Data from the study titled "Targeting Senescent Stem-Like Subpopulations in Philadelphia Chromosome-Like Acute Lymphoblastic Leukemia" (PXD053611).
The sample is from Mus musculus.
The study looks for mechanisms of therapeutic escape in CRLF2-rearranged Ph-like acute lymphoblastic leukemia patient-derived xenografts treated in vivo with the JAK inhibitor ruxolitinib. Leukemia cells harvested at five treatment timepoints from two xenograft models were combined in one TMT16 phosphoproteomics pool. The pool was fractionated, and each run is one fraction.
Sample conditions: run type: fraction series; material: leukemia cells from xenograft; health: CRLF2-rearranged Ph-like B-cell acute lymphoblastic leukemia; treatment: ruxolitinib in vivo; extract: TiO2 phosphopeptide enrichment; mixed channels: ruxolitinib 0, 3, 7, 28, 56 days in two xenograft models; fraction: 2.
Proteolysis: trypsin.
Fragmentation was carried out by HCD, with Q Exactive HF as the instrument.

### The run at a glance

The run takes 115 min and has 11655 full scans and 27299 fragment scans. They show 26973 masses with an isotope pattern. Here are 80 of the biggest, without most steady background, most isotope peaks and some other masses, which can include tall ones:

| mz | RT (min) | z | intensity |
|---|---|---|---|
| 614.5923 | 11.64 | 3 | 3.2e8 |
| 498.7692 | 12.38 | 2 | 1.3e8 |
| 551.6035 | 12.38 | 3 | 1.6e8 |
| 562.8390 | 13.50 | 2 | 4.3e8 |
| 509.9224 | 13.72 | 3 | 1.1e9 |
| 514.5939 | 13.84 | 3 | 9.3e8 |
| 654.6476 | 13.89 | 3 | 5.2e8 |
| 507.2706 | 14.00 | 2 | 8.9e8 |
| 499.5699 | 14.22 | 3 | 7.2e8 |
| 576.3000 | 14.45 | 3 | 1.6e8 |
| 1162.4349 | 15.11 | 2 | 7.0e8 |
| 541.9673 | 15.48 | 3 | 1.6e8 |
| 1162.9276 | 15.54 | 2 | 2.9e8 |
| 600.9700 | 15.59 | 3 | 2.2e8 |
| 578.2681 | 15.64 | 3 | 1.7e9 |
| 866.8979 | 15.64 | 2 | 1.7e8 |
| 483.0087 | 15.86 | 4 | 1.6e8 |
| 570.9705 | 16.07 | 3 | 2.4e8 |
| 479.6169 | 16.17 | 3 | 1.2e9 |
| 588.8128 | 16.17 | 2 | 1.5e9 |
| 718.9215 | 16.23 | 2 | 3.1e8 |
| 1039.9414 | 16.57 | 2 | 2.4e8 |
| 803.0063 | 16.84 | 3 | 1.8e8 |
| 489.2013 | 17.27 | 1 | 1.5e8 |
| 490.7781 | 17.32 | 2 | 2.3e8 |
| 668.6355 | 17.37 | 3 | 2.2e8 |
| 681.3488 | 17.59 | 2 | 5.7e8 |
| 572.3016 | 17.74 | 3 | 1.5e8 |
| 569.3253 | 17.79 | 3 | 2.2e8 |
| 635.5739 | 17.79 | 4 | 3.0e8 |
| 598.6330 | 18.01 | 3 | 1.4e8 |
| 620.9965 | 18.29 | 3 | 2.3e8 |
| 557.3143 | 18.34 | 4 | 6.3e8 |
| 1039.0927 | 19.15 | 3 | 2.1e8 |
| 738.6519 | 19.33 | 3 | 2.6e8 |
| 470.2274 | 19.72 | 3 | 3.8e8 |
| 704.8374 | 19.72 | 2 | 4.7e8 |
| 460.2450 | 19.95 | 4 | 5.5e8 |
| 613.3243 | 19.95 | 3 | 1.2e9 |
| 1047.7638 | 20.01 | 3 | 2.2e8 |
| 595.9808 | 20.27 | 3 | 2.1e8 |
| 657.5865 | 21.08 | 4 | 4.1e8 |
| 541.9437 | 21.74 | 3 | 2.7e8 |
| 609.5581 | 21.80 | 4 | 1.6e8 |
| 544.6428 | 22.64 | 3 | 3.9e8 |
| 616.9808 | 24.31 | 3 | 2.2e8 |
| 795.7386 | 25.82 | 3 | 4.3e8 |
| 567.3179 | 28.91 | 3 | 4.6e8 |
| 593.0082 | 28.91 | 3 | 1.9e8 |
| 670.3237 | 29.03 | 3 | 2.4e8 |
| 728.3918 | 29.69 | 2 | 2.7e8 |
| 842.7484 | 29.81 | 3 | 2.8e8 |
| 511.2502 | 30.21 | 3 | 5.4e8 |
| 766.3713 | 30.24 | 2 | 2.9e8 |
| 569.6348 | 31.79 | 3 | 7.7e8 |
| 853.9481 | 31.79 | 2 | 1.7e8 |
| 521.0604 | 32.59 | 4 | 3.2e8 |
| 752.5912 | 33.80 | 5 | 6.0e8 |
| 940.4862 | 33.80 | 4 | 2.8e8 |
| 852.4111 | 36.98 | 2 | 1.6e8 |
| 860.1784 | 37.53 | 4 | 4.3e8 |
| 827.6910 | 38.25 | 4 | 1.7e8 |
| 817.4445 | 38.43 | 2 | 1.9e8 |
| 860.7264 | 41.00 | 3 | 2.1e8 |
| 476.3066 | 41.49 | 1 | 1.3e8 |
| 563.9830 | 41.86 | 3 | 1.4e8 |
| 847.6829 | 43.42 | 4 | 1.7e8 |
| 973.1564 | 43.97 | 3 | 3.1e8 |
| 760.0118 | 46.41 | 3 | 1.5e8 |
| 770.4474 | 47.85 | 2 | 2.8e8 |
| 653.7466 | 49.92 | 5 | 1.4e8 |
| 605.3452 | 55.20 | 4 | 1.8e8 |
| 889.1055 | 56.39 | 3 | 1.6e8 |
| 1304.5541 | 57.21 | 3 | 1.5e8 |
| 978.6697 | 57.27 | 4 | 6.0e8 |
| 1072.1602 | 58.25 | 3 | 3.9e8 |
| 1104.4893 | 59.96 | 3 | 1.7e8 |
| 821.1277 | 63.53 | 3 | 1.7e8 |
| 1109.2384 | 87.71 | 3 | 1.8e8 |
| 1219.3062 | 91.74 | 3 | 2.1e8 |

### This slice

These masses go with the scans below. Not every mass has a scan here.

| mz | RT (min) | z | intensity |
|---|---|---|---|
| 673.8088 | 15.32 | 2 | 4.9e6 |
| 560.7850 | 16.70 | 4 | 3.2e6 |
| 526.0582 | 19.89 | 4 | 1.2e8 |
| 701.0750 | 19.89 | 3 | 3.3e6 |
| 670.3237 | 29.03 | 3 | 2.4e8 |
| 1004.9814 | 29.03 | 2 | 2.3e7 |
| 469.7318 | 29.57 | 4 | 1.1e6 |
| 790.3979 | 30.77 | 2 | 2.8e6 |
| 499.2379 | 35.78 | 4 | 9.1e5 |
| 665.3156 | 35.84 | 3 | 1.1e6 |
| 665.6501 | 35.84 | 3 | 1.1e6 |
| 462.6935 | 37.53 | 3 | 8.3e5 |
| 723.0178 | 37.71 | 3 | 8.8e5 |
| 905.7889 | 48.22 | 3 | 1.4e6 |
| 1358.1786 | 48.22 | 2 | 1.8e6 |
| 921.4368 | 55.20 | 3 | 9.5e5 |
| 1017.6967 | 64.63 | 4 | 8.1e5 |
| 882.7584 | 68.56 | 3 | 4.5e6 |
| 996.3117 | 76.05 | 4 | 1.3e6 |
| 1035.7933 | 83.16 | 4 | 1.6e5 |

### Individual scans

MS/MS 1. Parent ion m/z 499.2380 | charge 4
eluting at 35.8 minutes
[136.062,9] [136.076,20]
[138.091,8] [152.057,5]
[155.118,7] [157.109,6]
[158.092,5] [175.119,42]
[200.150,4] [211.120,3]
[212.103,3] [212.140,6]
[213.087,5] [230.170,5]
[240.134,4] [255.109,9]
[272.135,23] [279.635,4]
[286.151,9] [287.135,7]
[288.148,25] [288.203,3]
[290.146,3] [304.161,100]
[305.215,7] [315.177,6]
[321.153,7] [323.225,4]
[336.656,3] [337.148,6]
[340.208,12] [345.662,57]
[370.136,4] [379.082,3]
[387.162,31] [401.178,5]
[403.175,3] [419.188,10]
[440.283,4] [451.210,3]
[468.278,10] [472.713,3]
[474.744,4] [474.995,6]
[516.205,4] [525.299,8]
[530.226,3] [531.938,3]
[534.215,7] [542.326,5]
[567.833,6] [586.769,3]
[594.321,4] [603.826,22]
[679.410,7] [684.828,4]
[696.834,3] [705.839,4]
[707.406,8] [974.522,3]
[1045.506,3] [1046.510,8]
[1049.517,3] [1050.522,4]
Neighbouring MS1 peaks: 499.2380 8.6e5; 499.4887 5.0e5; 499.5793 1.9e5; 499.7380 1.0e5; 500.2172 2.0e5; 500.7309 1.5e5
Matched peaks: 175.12 = y1 +R, 304.16 = y2 +E, 419.19 = y3 +D, 288.15 = y4++ +R, 345.66 = y5++ +D, 403.18 = y6++ +D, 321.15 = y7+++ +R, 468.28 = b1 +(tmtpro)-Y, 525.30 = b2 +G, 157.11 = y1-H2O, 158.09 = y1-NH3, 286.15 = y2-H2O, 287.14 = y2-NH3, 401.18 = y3-H2O, 279.64 = y4-NH3++, 336.66 = y5-H2O++, 337.15 = y5-NH3++, 472.71 = y7-NH3++, 530.23 = y8-NH3++, 586.77 = y9-NH3++, 594.32 = b3-H3PO4, 707.41 = b4-H3PO4, 603.83 = b8-H3PO4++, 440.28 = a1, 474.74 = precursor-H3PO4++++, 272.14 = internal-DR, 387.16 = internal-DRD, 516.21 = internal-DRDE, 136.08 = Y immonium, 305.22 = whole tag, 475.00 = precursor-H3PO4++++ 13C
Best match: (tmtpro)-YGS(ph)IIDRDDRDER
Reliability: confident, 99%

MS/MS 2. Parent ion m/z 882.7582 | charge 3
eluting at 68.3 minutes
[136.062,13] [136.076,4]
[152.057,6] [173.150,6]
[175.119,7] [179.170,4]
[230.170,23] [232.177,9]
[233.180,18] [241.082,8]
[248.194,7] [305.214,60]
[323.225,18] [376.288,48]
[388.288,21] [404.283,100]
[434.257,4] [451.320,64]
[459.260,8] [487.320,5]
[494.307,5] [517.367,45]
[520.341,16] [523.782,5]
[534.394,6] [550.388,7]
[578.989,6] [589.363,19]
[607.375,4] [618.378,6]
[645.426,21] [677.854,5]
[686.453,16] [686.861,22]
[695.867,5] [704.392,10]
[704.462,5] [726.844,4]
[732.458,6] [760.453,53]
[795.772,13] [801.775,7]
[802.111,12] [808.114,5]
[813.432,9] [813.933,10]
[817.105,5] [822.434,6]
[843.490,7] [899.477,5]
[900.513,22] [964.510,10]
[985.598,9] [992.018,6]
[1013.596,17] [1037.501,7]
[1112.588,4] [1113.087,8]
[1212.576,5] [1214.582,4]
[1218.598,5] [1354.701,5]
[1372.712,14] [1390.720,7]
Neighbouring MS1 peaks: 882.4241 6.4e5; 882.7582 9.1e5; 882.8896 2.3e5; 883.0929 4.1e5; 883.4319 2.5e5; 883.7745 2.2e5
Matched peaks: none
Best match: no confident match

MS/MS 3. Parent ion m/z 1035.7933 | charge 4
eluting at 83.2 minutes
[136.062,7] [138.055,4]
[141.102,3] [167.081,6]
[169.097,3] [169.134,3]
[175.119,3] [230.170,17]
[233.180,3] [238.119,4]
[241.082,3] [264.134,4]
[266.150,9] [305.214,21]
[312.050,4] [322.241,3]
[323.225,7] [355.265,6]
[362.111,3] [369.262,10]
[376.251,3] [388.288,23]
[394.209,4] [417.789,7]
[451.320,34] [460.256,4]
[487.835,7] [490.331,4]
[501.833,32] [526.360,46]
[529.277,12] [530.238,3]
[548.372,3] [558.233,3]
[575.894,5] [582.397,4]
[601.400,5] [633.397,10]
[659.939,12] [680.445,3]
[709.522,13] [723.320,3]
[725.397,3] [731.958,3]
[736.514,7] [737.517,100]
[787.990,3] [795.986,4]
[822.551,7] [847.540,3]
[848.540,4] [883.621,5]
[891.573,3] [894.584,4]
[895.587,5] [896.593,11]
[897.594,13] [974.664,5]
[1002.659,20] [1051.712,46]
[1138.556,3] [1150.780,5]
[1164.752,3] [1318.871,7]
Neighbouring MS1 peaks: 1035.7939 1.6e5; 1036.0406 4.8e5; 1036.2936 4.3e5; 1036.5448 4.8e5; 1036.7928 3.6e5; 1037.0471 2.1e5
Matched peaks: 451.32 = y1 +K(tmtpro), 883.62 = y2 +K(tmtpro), 1051.71 = y4 +PA, 526.36 = y4++, 1150.78 = y5 +V, 575.89 = y5++, 1318.87 = y7 +PA, 659.94 = y7++, 737.52 = b1 +(tmtpro)-K(tmtpro), 369.26 = b1++, 417.79 = b2++ +P, 1002.66 = b4 +PA, 501.83 = b4++, 633.40 = b7-H3PO4++, 709.52 = a1, 974.66 = a4, 141.10 = internal-PA-CO, 169.10 = internal-PA, 266.15 = internal-PPA, 362.11 = internal-PPS(ph), 460.26 = internal-PPAPP, 558.23 = internal-PPS(ph)PV, 601.40 = internal-PAK(tmtpro), 305.21 = whole tag
Best match: (tmtpro)-K(tmtpro)PPAPPS(ph)PVQSQS(ph)PSTNWS(ph)PAVPAK(tmtpro)K(tmtpro)
Reliability: unlikely, 30%
Lower-ranked matches: (tmtpro)-K(tmtpro)PPAPPS(ph)PVQS(ph)QS(ph)PSTNWSPAVPAK(tmtpro)K(tmtpro) (unlikely, 10%); (tmtpro)-K(tmtpro)PPAPPS(ph)PVQS(ph)QSPSTNWS(ph)PAVPAK(tmtpro)K(tmtpro) (unlikely, 10%); (tmtpro)-K(tmtpro)PPAPPS(ph)PVQSQS(ph)PS(ph)TNWSPAVPAK(tmtpro)K(tmtpro) (unlikely, 10%)

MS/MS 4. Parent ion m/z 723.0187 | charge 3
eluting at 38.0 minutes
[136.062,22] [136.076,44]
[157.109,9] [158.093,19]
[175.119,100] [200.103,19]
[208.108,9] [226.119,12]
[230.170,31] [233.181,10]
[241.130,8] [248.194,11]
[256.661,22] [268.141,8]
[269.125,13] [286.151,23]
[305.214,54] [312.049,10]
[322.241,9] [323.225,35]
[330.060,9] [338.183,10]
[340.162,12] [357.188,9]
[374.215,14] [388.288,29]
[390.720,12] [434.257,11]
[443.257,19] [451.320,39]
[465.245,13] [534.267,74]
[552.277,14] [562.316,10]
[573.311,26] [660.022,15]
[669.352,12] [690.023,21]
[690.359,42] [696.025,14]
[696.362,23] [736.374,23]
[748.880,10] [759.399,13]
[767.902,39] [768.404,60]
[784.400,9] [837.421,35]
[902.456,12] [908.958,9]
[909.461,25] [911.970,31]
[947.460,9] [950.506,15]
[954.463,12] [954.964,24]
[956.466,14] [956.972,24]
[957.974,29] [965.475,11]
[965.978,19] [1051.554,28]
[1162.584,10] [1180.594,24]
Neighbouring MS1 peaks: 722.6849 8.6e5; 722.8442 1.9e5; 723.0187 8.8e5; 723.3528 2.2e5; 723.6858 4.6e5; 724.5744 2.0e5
Matched peaks: 175.12 = y1 +R, 374.22 = y3 +AQ, 573.31 = y5 +AQ, 736.37 = y6 +Y, 837.42 = y7 +T, 950.51 = y8 +L, 1051.55 = y9 +T, 1180.59 = y10 +E, 767.90 = y13++ +PTR, 465.25 = b1 +(tmtpro)-C(cam), 157.11 = y1-H2O, 158.09 = y1-NH3, 286.15 = y2-NH3, 357.19 = y3-NH3, 1162.58 = y10-H2O, 534.27 = b2-H3PO4, 690.02 = precursor-H3PO4+++, 136.08 = Y immonium, 305.21 = whole tag, 690.36 = precursor-H3PO4+++ 13C, 768.40 = y13++ 13C
Best match: (tmtpro)-C(cam)S(ph)PTRETLTYAQAQR at M+1
Reliability: probable, 95%
Lower-ranked matches: (tmtpro)-C(cam)SPT(ph)RETLTYAQAQR at M+1 (unlikely, 5%)

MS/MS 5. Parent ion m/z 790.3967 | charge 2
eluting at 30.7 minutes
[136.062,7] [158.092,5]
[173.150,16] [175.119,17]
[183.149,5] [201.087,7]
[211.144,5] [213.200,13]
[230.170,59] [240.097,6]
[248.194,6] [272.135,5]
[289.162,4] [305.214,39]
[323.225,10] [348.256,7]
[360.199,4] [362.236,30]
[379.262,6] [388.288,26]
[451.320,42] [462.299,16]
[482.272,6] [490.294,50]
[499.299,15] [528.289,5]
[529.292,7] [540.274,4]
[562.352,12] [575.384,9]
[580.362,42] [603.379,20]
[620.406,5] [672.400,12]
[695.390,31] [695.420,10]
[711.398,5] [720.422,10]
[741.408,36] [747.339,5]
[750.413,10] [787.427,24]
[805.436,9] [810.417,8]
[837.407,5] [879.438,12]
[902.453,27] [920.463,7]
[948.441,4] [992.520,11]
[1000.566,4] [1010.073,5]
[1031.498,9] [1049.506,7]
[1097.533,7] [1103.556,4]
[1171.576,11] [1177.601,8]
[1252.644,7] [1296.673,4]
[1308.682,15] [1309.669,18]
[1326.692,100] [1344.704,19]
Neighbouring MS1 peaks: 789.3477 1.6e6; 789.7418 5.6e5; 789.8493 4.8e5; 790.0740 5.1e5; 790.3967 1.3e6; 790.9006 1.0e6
Matched peaks: 451.32 = y1 +K(tmtpro), 580.36 = y2 +E, 695.39 = y3 +D, 810.42 = y4 +D, 362.24 = b1 +(tmtpro)-G, 490.29 = b2 +Q, 603.38 = b3 +L, 562.35 = y2-H2O, 879.44 = y5-H3PO4, 992.52 = y6-H3PO4, 672.40 = b4-H3PO4, 787.43 = b5-H3PO4, 902.45 = b6-H3PO4, 1031.50 = b7-H3PO4, 462.30 = a2, 575.38 = a3, 741.41 = precursor-H3PO4++, 305.21 = whole tag
Best match: (tmtpro)-GQLS(ph)DDEK(tmtpro)
Reliability: confident, 99%

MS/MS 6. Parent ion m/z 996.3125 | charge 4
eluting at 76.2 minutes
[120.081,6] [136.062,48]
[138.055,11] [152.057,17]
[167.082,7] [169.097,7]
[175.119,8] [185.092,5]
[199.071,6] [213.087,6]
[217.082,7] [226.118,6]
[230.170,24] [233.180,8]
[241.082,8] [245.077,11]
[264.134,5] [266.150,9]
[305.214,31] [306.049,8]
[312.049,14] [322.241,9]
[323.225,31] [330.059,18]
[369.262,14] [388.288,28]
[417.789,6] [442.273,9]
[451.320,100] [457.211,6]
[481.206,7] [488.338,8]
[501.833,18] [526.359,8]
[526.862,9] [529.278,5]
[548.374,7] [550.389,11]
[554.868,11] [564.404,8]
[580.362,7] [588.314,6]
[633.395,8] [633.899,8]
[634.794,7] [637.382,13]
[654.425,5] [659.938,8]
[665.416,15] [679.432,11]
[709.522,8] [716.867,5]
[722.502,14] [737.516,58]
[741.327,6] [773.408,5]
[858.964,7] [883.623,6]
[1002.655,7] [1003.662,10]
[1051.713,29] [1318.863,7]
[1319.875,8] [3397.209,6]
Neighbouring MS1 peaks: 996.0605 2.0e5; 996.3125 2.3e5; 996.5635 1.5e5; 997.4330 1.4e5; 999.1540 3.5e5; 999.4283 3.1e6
Matched peaks: 451.32 = y1 +K(tmtpro), 883.62 = y2 +K(tmtpro), 1051.71 = y4 +PA, 526.36 = y4++, 1318.86 = y7 +PAV, 659.94 = y7++, 737.52 = b1 +(tmtpro)-K(tmtpro), 369.26 = b1++, 417.79 = b2++ +P, 1002.66 = b4 +PA, 501.83 = b4++, 633.40 = b7-H3PO4++, 709.52 = a1, 266.15 = internal-PPA, 305.21 = whole tag, 526.86 = y4++ 13C, 633.90 = b7-H3PO4++ 13C, 1003.66 = b4 13C, 1319.88 = y7 13C
Best match: (tmtpro)-K(tmtpro)PPAPPS(ph)PVQSQSPSTNWSPAVPAK(tmtpro)K(tmtpro) at M+2
Reliability: probable, 85%

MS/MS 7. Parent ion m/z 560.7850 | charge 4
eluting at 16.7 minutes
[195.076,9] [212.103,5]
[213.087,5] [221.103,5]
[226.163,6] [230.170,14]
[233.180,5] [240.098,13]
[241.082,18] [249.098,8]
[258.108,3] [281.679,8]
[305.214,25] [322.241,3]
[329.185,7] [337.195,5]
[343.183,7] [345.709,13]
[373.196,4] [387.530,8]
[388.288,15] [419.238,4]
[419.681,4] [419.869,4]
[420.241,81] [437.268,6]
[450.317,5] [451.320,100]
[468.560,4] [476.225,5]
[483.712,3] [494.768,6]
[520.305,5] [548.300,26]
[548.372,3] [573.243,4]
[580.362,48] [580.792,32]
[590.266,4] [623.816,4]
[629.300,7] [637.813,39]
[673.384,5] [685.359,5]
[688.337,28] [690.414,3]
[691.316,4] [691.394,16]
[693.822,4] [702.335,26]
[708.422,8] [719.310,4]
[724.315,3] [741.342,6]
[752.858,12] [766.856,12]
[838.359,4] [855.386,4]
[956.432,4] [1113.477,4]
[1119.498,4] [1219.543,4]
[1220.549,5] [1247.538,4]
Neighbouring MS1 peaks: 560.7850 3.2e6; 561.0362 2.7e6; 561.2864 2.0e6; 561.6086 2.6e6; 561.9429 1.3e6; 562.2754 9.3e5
Matched peaks: 451.32 = y1 +K(tmtpro), 226.16 = y1++, 580.36 = y2 +E, 708.42 = y3 +Q, 419.24 = y4++ +E, 420.24 = b1 +(tmtpro)-D, 548.30 = b2 +Q, 685.36 = b3 +H, 343.18 = b3++, 494.77 = b5++ +FR, 580.79 = b7++ +GD, 387.53 = b7+++, 637.81 = b8++ +N, 702.34 = b9++ +E, 468.56 = b9+++, 766.86 = b10++ +E, 281.68 = y2-H2O++, 690.41 = y3-H2O, 691.39 = y3-NH3, 345.71 = y3-H2O++, 629.30 = b8-NH3++, 693.82 = b9-NH3++, 520.31 = a2, 240.10 = internal-EQ-H2O, 258.11 = internal-EQ, 476.23 = internal-FRGD, 305.21 = whole tag
Best match: (tmtpro)-DQHFRGDNEEQEK(tmtpro)
Reliability: confident, 99%

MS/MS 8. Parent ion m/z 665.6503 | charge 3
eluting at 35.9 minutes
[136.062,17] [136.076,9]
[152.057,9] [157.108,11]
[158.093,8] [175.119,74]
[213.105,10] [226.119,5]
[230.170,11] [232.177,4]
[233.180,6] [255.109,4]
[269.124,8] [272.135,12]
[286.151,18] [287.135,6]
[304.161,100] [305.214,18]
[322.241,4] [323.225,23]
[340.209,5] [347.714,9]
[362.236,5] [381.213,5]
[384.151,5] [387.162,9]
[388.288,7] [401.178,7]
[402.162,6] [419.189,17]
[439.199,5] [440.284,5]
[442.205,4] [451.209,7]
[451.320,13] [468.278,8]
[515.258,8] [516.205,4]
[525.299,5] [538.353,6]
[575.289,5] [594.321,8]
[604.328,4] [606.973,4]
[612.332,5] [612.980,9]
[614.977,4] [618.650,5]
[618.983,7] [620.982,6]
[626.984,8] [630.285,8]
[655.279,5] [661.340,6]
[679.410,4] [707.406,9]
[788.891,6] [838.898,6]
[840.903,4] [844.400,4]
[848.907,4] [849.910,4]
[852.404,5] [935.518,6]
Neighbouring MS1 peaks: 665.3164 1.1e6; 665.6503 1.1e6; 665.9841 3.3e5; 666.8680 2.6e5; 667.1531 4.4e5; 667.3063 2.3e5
Matched peaks: 175.12 = y1 +R, 304.16 = y2 +E, 419.19 = y3 +D, 575.29 = y4 +R, 468.28 = b1 +(tmtpro)-Y, 525.30 = b2 +G, 157.11 = y1-H2O, 158.09 = y1-NH3, 286.15 = y2-H2O, 287.14 = y2-NH3, 401.18 = y3-H2O, 402.16 = y3-NH3, 594.32 = b3-H3PO4, 707.41 = b4-H3PO4, 935.52 = b6-H3PO4, 661.34 = b9-H3PO4++, 440.28 = a1, 272.14 = internal-DR, 387.16 = internal-DRD, 516.21 = internal-DRDE, 136.08 = Y immonium, 305.21 = whole tag
Best match: (tmtpro)-YGS(ph)IIDRDDRDER at M+1
Reliability: confident, 99%

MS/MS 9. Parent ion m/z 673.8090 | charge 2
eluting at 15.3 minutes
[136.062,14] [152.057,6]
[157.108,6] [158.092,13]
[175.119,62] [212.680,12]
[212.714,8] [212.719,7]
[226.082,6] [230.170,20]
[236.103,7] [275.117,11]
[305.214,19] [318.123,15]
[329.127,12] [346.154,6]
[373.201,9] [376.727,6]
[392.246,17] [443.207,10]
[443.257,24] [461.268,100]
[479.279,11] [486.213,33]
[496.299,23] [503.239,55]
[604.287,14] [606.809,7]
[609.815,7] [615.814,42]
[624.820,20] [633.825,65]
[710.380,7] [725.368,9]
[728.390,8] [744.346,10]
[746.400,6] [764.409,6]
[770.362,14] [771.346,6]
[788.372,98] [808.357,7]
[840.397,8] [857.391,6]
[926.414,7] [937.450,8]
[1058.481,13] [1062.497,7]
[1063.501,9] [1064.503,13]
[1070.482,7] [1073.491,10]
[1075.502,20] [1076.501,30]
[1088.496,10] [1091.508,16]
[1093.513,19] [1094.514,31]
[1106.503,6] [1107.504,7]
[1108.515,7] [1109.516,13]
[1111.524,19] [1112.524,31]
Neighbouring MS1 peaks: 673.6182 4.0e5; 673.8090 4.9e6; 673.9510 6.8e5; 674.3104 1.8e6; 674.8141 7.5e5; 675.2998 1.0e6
Matched peaks: 175.12 = y1 +R, 503.24 = y4 +PAC(cam), 604.29 = y5 +T, 788.37 = y7 +PS, 392.25 = b1 +(tmtpro)-S, 157.11 = y1-H2O, 158.09 = y1-NH3, 318.12 = y2-NH3, 486.21 = y4-NH3, 770.36 = y7-H2O, 771.35 = y7-NH3, 857.39 = y8-H3PO4, 461.27 = b2-H3PO4, 746.40 = b5-H3PO4, 624.82 = precursor-H3PO4++, 329.13 = internal-PAC(cam), 305.21 = whole tag
Best match: (tmtpro)-SS(ph)PSTPAC(cam)R
Reliability: probable, 95%

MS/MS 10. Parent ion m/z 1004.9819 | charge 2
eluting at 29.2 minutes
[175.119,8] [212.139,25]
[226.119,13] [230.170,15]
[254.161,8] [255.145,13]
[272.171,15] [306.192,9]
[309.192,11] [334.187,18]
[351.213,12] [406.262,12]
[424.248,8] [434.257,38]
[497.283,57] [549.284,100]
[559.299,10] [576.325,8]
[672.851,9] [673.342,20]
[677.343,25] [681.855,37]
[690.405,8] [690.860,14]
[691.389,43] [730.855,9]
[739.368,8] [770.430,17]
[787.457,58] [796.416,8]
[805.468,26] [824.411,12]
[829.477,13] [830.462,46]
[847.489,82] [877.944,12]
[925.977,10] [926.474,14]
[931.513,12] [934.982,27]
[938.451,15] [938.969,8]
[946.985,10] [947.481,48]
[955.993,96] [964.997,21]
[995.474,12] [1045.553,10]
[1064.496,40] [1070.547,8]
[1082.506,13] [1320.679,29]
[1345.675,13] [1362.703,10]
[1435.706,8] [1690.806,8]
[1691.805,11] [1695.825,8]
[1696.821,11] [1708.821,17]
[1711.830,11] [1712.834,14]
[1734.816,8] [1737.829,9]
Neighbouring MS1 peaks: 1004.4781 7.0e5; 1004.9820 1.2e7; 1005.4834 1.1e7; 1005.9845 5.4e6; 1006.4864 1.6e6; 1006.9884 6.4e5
Matched peaks: 175.12 = y1 +R, 272.17 = y2 +P, 497.28 = y4 +PQ, 847.49 = y7 +PPR, 424.25 = y7++, 434.26 = b1 +(tmtpro)-E, 549.28 = b2 +D, 677.34 = b3 +Q, 824.41 = b4 +F, 938.45 = b5 +N, 995.47 = b6 +G, 254.16 = y2-H2O, 255.15 = y2-NH3, 830.46 = y7-NH3, 1362.70 = y12-H3PO4, 681.86 = y12-H3PO4++, 739.37 = y13-H3PO4++, 1064.50 = b7-H3PO4, 406.26 = a1, 796.42 = a4, 955.99 = precursor-H3PO4++, 226.12 = internal-PQ, 351.21 = internal-PPR, 576.33 = internal-PPRPQ
Best match: (tmtpro)-EDQFNGS(ph)PPRPQPR
Reliability: confident, 99%

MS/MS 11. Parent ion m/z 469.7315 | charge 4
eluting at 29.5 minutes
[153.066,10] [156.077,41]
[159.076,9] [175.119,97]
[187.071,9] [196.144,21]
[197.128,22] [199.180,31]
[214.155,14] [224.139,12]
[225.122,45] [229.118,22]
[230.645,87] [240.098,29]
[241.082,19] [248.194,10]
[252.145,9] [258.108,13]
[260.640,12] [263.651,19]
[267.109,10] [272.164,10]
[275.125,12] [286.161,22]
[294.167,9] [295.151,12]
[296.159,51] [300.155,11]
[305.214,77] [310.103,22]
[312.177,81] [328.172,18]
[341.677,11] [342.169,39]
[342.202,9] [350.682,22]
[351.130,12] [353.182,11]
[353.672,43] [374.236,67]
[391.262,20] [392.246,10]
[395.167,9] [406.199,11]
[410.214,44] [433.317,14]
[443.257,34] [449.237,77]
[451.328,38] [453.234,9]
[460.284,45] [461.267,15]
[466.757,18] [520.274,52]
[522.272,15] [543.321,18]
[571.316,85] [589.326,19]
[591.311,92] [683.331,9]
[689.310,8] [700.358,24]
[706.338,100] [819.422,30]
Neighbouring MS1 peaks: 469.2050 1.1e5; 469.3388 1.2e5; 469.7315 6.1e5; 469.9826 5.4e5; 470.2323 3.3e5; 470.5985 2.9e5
Matched peaks: none
Best match: no confident match

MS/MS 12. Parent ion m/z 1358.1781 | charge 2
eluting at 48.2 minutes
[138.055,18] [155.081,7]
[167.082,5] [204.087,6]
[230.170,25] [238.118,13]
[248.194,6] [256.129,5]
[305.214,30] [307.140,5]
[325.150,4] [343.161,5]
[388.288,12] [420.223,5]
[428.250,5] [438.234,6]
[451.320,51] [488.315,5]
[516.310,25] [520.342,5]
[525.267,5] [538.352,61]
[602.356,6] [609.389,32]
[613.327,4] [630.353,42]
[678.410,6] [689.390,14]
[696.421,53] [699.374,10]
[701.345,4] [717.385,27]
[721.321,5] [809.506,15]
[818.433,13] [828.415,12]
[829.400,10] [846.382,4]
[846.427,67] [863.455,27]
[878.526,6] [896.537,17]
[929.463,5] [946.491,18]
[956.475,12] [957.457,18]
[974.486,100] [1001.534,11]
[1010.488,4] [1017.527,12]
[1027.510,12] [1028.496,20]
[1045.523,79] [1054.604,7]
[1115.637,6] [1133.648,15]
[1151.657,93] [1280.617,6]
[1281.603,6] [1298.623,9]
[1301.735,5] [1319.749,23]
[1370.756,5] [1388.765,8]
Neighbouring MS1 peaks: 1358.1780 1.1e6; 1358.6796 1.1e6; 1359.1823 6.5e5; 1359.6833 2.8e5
Matched peaks: 451.32 = y1 +K(tmtpro), 538.35 = y2 +S, 609.39 = y3 +A, 696.42 = y4 +S, 809.51 = y5 +L, 896.54 = y6 +S, 1054.60 = y8 +GT, 1151.66 = y9 +P, 1319.75 = y11 +PA, 516.31 = b2 +(tmtpro)-PN, 630.35 = b3 +N, 717.39 = b4 +S, 846.43 = b5 +E, 974.49 = b6 +Q, 1045.52 = b7 +A, 520.34 = y2-H2O, 678.41 = y4-H2O, 878.53 = y6-H2O, 1133.65 = y9-H2O, 1301.74 = y11-H2O, 1388.77 = y12-H3PO4, 613.33 = b3-NH3, 699.37 = b4-H2O, 828.42 = b5-H2O, 829.40 = b5-NH3, 956.48 = b6-H2O, 957.46 = b6-NH3, 1027.51 = b7-H2O, 1028.50 = b7-NH3, 1298.62 = b10-H3PO4, 488.32 = a2, 602.36 = a3, 689.39 = a4, 818.43 = a5, 946.49 = a6, 1017.53 = a7, 155.08 = internal-PG, 238.12 = internal-APS-H2O, 256.13 = internal-APS, 343.16 = internal-PGTS, 305.21 = whole tag
Best match: (tmtpro)-PNNSEQAPSS(ph)PAPGTSLSASK(tmtpro)
Reliability: probable, 90%
Lower-ranked matches: (tmtpro)-PNNSEQAPS(ph)SPAPGTSLSASK(tmtpro) (unlikely, 5%)

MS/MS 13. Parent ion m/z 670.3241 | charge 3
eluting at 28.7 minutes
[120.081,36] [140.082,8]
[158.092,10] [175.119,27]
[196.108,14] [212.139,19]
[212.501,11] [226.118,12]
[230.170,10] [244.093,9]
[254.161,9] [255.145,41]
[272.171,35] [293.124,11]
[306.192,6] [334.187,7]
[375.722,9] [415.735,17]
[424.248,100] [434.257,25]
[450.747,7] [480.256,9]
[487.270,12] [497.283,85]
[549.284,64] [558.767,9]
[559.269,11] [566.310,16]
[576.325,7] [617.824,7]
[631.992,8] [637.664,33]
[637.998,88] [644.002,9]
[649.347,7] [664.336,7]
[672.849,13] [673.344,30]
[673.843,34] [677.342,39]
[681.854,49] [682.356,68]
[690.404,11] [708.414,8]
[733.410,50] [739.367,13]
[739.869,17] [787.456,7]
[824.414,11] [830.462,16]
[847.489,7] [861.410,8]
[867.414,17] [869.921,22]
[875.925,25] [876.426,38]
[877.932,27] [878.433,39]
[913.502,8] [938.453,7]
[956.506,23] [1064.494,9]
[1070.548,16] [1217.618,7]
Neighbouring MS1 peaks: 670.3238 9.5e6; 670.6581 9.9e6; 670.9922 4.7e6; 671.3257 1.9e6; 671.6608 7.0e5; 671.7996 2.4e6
The same neutral mass as scan 10, at another charge. Recurring here: that scan's b3, b4, b5, y1, y2, y4, y7 and y7++.
Matched peaks: 175.12 = y1 +R, 272.17 = y2 +P, 497.28 = y4 +PQ, 375.72 = y6++ +PR, 847.49 = y7 +P, 424.25 = y7++, 434.26 = b1 +(tmtpro)-E, 549.28 = b2 +D, 677.34 = b3 +Q, 824.41 = b4 +F, 938.45 = b5 +N, 158.09 = y1-NH3, 254.16 = y2-H2O, 255.15 = y2-NH3, 480.26 = y4-NH3, 733.41 = y6-NH3, 830.46 = y7-NH3, 415.74 = y7-NH3++, 487.27 = y9-H3PO4++, 617.82 = y11-H3PO4++, 681.85 = y12-H3PO4++, 739.37 = y13-H3PO4++, 1064.49 = b7-H3PO4, 649.35 = a3, 637.66 = precursor-H3PO4+++, 226.12 = internal-PQ, 244.09 = internal-DQ, 576.33 = internal-PPRPQ, 120.08 = F immonium, 682.36 = y12-H3PO4++ 13C, 739.87 = y13-H3PO4++ 13C
Best match: (tmtpro)-EDQFNGS(ph)PPRPQPR
Reliability: confident, 99%

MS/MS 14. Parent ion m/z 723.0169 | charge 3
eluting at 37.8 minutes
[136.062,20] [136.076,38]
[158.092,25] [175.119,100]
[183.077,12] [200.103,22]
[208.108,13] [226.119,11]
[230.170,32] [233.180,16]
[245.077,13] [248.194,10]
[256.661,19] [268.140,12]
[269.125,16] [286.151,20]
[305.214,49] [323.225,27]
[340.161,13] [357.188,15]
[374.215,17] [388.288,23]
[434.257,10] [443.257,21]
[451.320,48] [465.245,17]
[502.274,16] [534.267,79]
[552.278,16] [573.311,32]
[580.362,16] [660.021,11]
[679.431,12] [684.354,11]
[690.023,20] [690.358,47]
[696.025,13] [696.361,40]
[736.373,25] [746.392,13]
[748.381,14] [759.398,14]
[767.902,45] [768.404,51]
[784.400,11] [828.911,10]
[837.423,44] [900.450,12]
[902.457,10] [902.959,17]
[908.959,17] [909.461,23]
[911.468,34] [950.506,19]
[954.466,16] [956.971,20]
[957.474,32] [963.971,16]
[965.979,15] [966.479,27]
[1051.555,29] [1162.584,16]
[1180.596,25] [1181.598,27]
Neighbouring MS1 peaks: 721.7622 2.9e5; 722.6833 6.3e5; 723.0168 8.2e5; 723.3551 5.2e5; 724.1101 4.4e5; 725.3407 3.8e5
Matched peaks: 175.12 = y1 +R, 374.22 = y3 +AQ, 502.27 = y4 +Q, 573.31 = y5 +A, 736.37 = y6 +Y, 837.42 = y7 +T, 950.51 = y8 +L, 1051.56 = y9 +T, 1180.60 = y10 +E, 767.90 = y13++ +PTR, 465.25 = b1 +(tmtpro)-C(cam), 158.09 = y1-NH3, 286.15 = y2-NH3, 357.19 = y3-NH3, 1162.58 = y10-H2O, 534.27 = b2-H3PO4, 748.38 = b10-H3PO4++, 690.02 = precursor-H3PO4+++, 200.10 = internal-AQ, 136.08 = Y immonium, 305.21 = whole tag, 690.36 = precursor-H3PO4+++ 13C, 768.40 = y13++ 13C, 1181.60 = y10 13C
Best match: (tmtpro)-C(cam)S(ph)PTRETLTYAQAQR at M+1
Reliability: probable, 95%

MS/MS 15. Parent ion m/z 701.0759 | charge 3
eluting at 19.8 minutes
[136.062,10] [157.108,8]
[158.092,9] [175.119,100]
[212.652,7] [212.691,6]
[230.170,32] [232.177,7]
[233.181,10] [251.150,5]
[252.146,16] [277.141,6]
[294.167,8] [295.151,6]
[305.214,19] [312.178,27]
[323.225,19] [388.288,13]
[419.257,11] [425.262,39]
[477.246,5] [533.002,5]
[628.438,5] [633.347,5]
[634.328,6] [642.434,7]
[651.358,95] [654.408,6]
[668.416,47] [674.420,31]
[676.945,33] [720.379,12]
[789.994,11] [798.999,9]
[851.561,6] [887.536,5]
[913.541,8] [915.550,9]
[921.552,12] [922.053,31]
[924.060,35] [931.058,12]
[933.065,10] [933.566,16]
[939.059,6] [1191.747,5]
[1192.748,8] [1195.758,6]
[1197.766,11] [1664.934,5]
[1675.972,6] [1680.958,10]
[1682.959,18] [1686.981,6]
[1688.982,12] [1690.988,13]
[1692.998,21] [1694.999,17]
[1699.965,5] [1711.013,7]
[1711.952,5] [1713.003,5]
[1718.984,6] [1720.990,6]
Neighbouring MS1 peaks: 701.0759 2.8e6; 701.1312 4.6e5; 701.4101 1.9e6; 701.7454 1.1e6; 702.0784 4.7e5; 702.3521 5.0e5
Matched peaks: 175.12 = y1 +R, 312.18 = y2 +H, 425.26 = y3 +I, 651.36 = y5 +PE, 1682.96 = y8 +K(tmtpro)K(tmtpro)S(ph), 419.26 = b1 +(tmtpro)-N, 851.56 = b2 +K(tmtpro), 642.43 = b3++ +K(tmtpro), 157.11 = y1-H2O, 158.09 = y1-NH3, 294.17 = y2-H2O, 295.15 = y2-NH3, 633.35 = y5-H2O, 634.33 = y5-NH3, 720.38 = y6-H3PO4, 676.95 = b4-H3PO4++, 789.99 = b6-H3PO4++, 668.42 = precursor-H3PO4+++, 251.15 = internal-IH, 477.25 = internal-PEIH, 305.21 = whole tag
Best match: (tmtpro)-NK(tmtpro)K(tmtpro)S(ph)PEIHR
Reliability: confident, 99%

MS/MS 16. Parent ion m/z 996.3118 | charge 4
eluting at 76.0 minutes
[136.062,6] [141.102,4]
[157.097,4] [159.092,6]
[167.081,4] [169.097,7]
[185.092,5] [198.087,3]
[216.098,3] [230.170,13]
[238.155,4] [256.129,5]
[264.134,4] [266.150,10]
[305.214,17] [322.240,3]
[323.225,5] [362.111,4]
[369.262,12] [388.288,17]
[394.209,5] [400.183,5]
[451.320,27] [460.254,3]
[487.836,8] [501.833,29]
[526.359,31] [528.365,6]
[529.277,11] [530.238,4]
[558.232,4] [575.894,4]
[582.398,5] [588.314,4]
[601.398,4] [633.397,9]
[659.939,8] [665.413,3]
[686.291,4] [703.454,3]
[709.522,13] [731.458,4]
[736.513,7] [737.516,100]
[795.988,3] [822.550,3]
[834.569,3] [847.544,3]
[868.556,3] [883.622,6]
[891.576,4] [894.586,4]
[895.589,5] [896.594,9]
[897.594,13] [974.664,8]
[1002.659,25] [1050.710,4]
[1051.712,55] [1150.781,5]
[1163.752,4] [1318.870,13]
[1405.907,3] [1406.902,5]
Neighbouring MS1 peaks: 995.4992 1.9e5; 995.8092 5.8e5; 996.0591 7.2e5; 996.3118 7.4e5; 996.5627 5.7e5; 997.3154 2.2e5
Matched peaks: 451.32 = y1 +K(tmtpro), 883.62 = y2 +K(tmtpro), 1051.71 = y4 +PA, 526.36 = y4++, 1150.78 = y5 +V, 575.89 = y5++, 1318.87 = y7 +PA, 659.94 = y7++, 1405.91 = y8 +S, 703.45 = y8++, 737.52 = b1 +(tmtpro)-K(tmtpro), 369.26 = b1++, 834.57 = b2 +P, 1002.66 = b4 +PA, 501.83 = b4++, 633.40 = b7-H3PO4++, 731.46 = b9-H3PO4++, 709.52 = a1, 974.66 = a4, 141.10 = internal-PA-CO, 157.10 = internal-SP-CO, 167.08 = internal-SP-H2O, 169.10 = internal-PA, 185.09 = internal-SP, 198.09 = internal-QS-H2O, 216.10 = internal-QS, 256.13 = internal-SPA, 266.15 = internal-PPA, 362.11 = internal-PPS(ph), 400.18 = internal-SQSP, 460.25 = internal-PPAPP, 558.23 = internal-PPS(ph)PV, 601.40 = internal-PAK(tmtpro), 686.29 = internal-PPS(ph)PVQ, 868.56 = internal-PAVPAK(tmtpro), 159.09 = W immonium, 305.21 = whole tag, 1406.90 = y8 13C
Best match: (tmtpro)-K(tmtpro)PPAPPS(ph)PVQSQSPSTNWSPAVPAK(tmtpro)K(tmtpro) at M+2
Reliability: probable, 90%

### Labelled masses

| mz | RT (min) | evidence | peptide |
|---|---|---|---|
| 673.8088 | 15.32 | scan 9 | (tmtpro)-SS(ph)PSTPAC(cam)R |
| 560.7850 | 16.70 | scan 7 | (tmtpro)-DQHFRGDNEEQEK(tmtpro) |
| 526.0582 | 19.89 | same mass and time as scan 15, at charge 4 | (tmtpro)-NK(tmtpro)K(tmtpro)S(ph)PEIHR |
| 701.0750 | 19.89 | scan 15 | (tmtpro)-NK(tmtpro)K(tmtpro)S(ph)PEIHR |
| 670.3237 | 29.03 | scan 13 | (tmtpro)-EDQFNGS(ph)PPRPQPR |
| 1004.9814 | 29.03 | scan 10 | (tmtpro)-EDQFNGS(ph)PPRPQPR |
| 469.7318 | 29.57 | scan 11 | unlabelled |
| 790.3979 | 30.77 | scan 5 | (tmtpro)-GQLS(ph)DDEK(tmtpro) |
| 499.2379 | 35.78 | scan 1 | (tmtpro)-YGS(ph)IIDRDDRDER |
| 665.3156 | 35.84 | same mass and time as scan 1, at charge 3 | (tmtpro)-YGS(ph)IIDRDDRDER |
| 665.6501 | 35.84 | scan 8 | (tmtpro)-YGS(ph)IIDRDDRDER at M+1 |
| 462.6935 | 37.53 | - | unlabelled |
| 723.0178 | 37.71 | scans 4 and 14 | (tmtpro)-C(cam)S(ph)PTRETLTYAQAQR at M+1 |
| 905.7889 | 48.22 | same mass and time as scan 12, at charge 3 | (tmtpro)-PNNSEQAPSS(ph)PAPGTSLSASK(tmtpro) (site uncertain) |
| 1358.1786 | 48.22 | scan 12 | (tmtpro)-PNNSEQAPSS(ph)PAPGTSLSASK(tmtpro) (site uncertain) |
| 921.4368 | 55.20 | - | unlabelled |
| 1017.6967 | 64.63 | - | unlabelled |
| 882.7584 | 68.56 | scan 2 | unlabelled |
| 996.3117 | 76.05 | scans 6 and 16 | (tmtpro)-K(tmtpro)PPAPPS(ph)PVQSQSPSTNWSPAVPAK(tmtpro)K(tmtpro) at M+2 |
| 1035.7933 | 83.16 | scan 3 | (tmtpro)-K(tmtpro)PPAPPS(ph)PVQSQS(ph)PSTNWS(ph)PAVPAK(tmtpro)K(tmtpro) (only a guess) |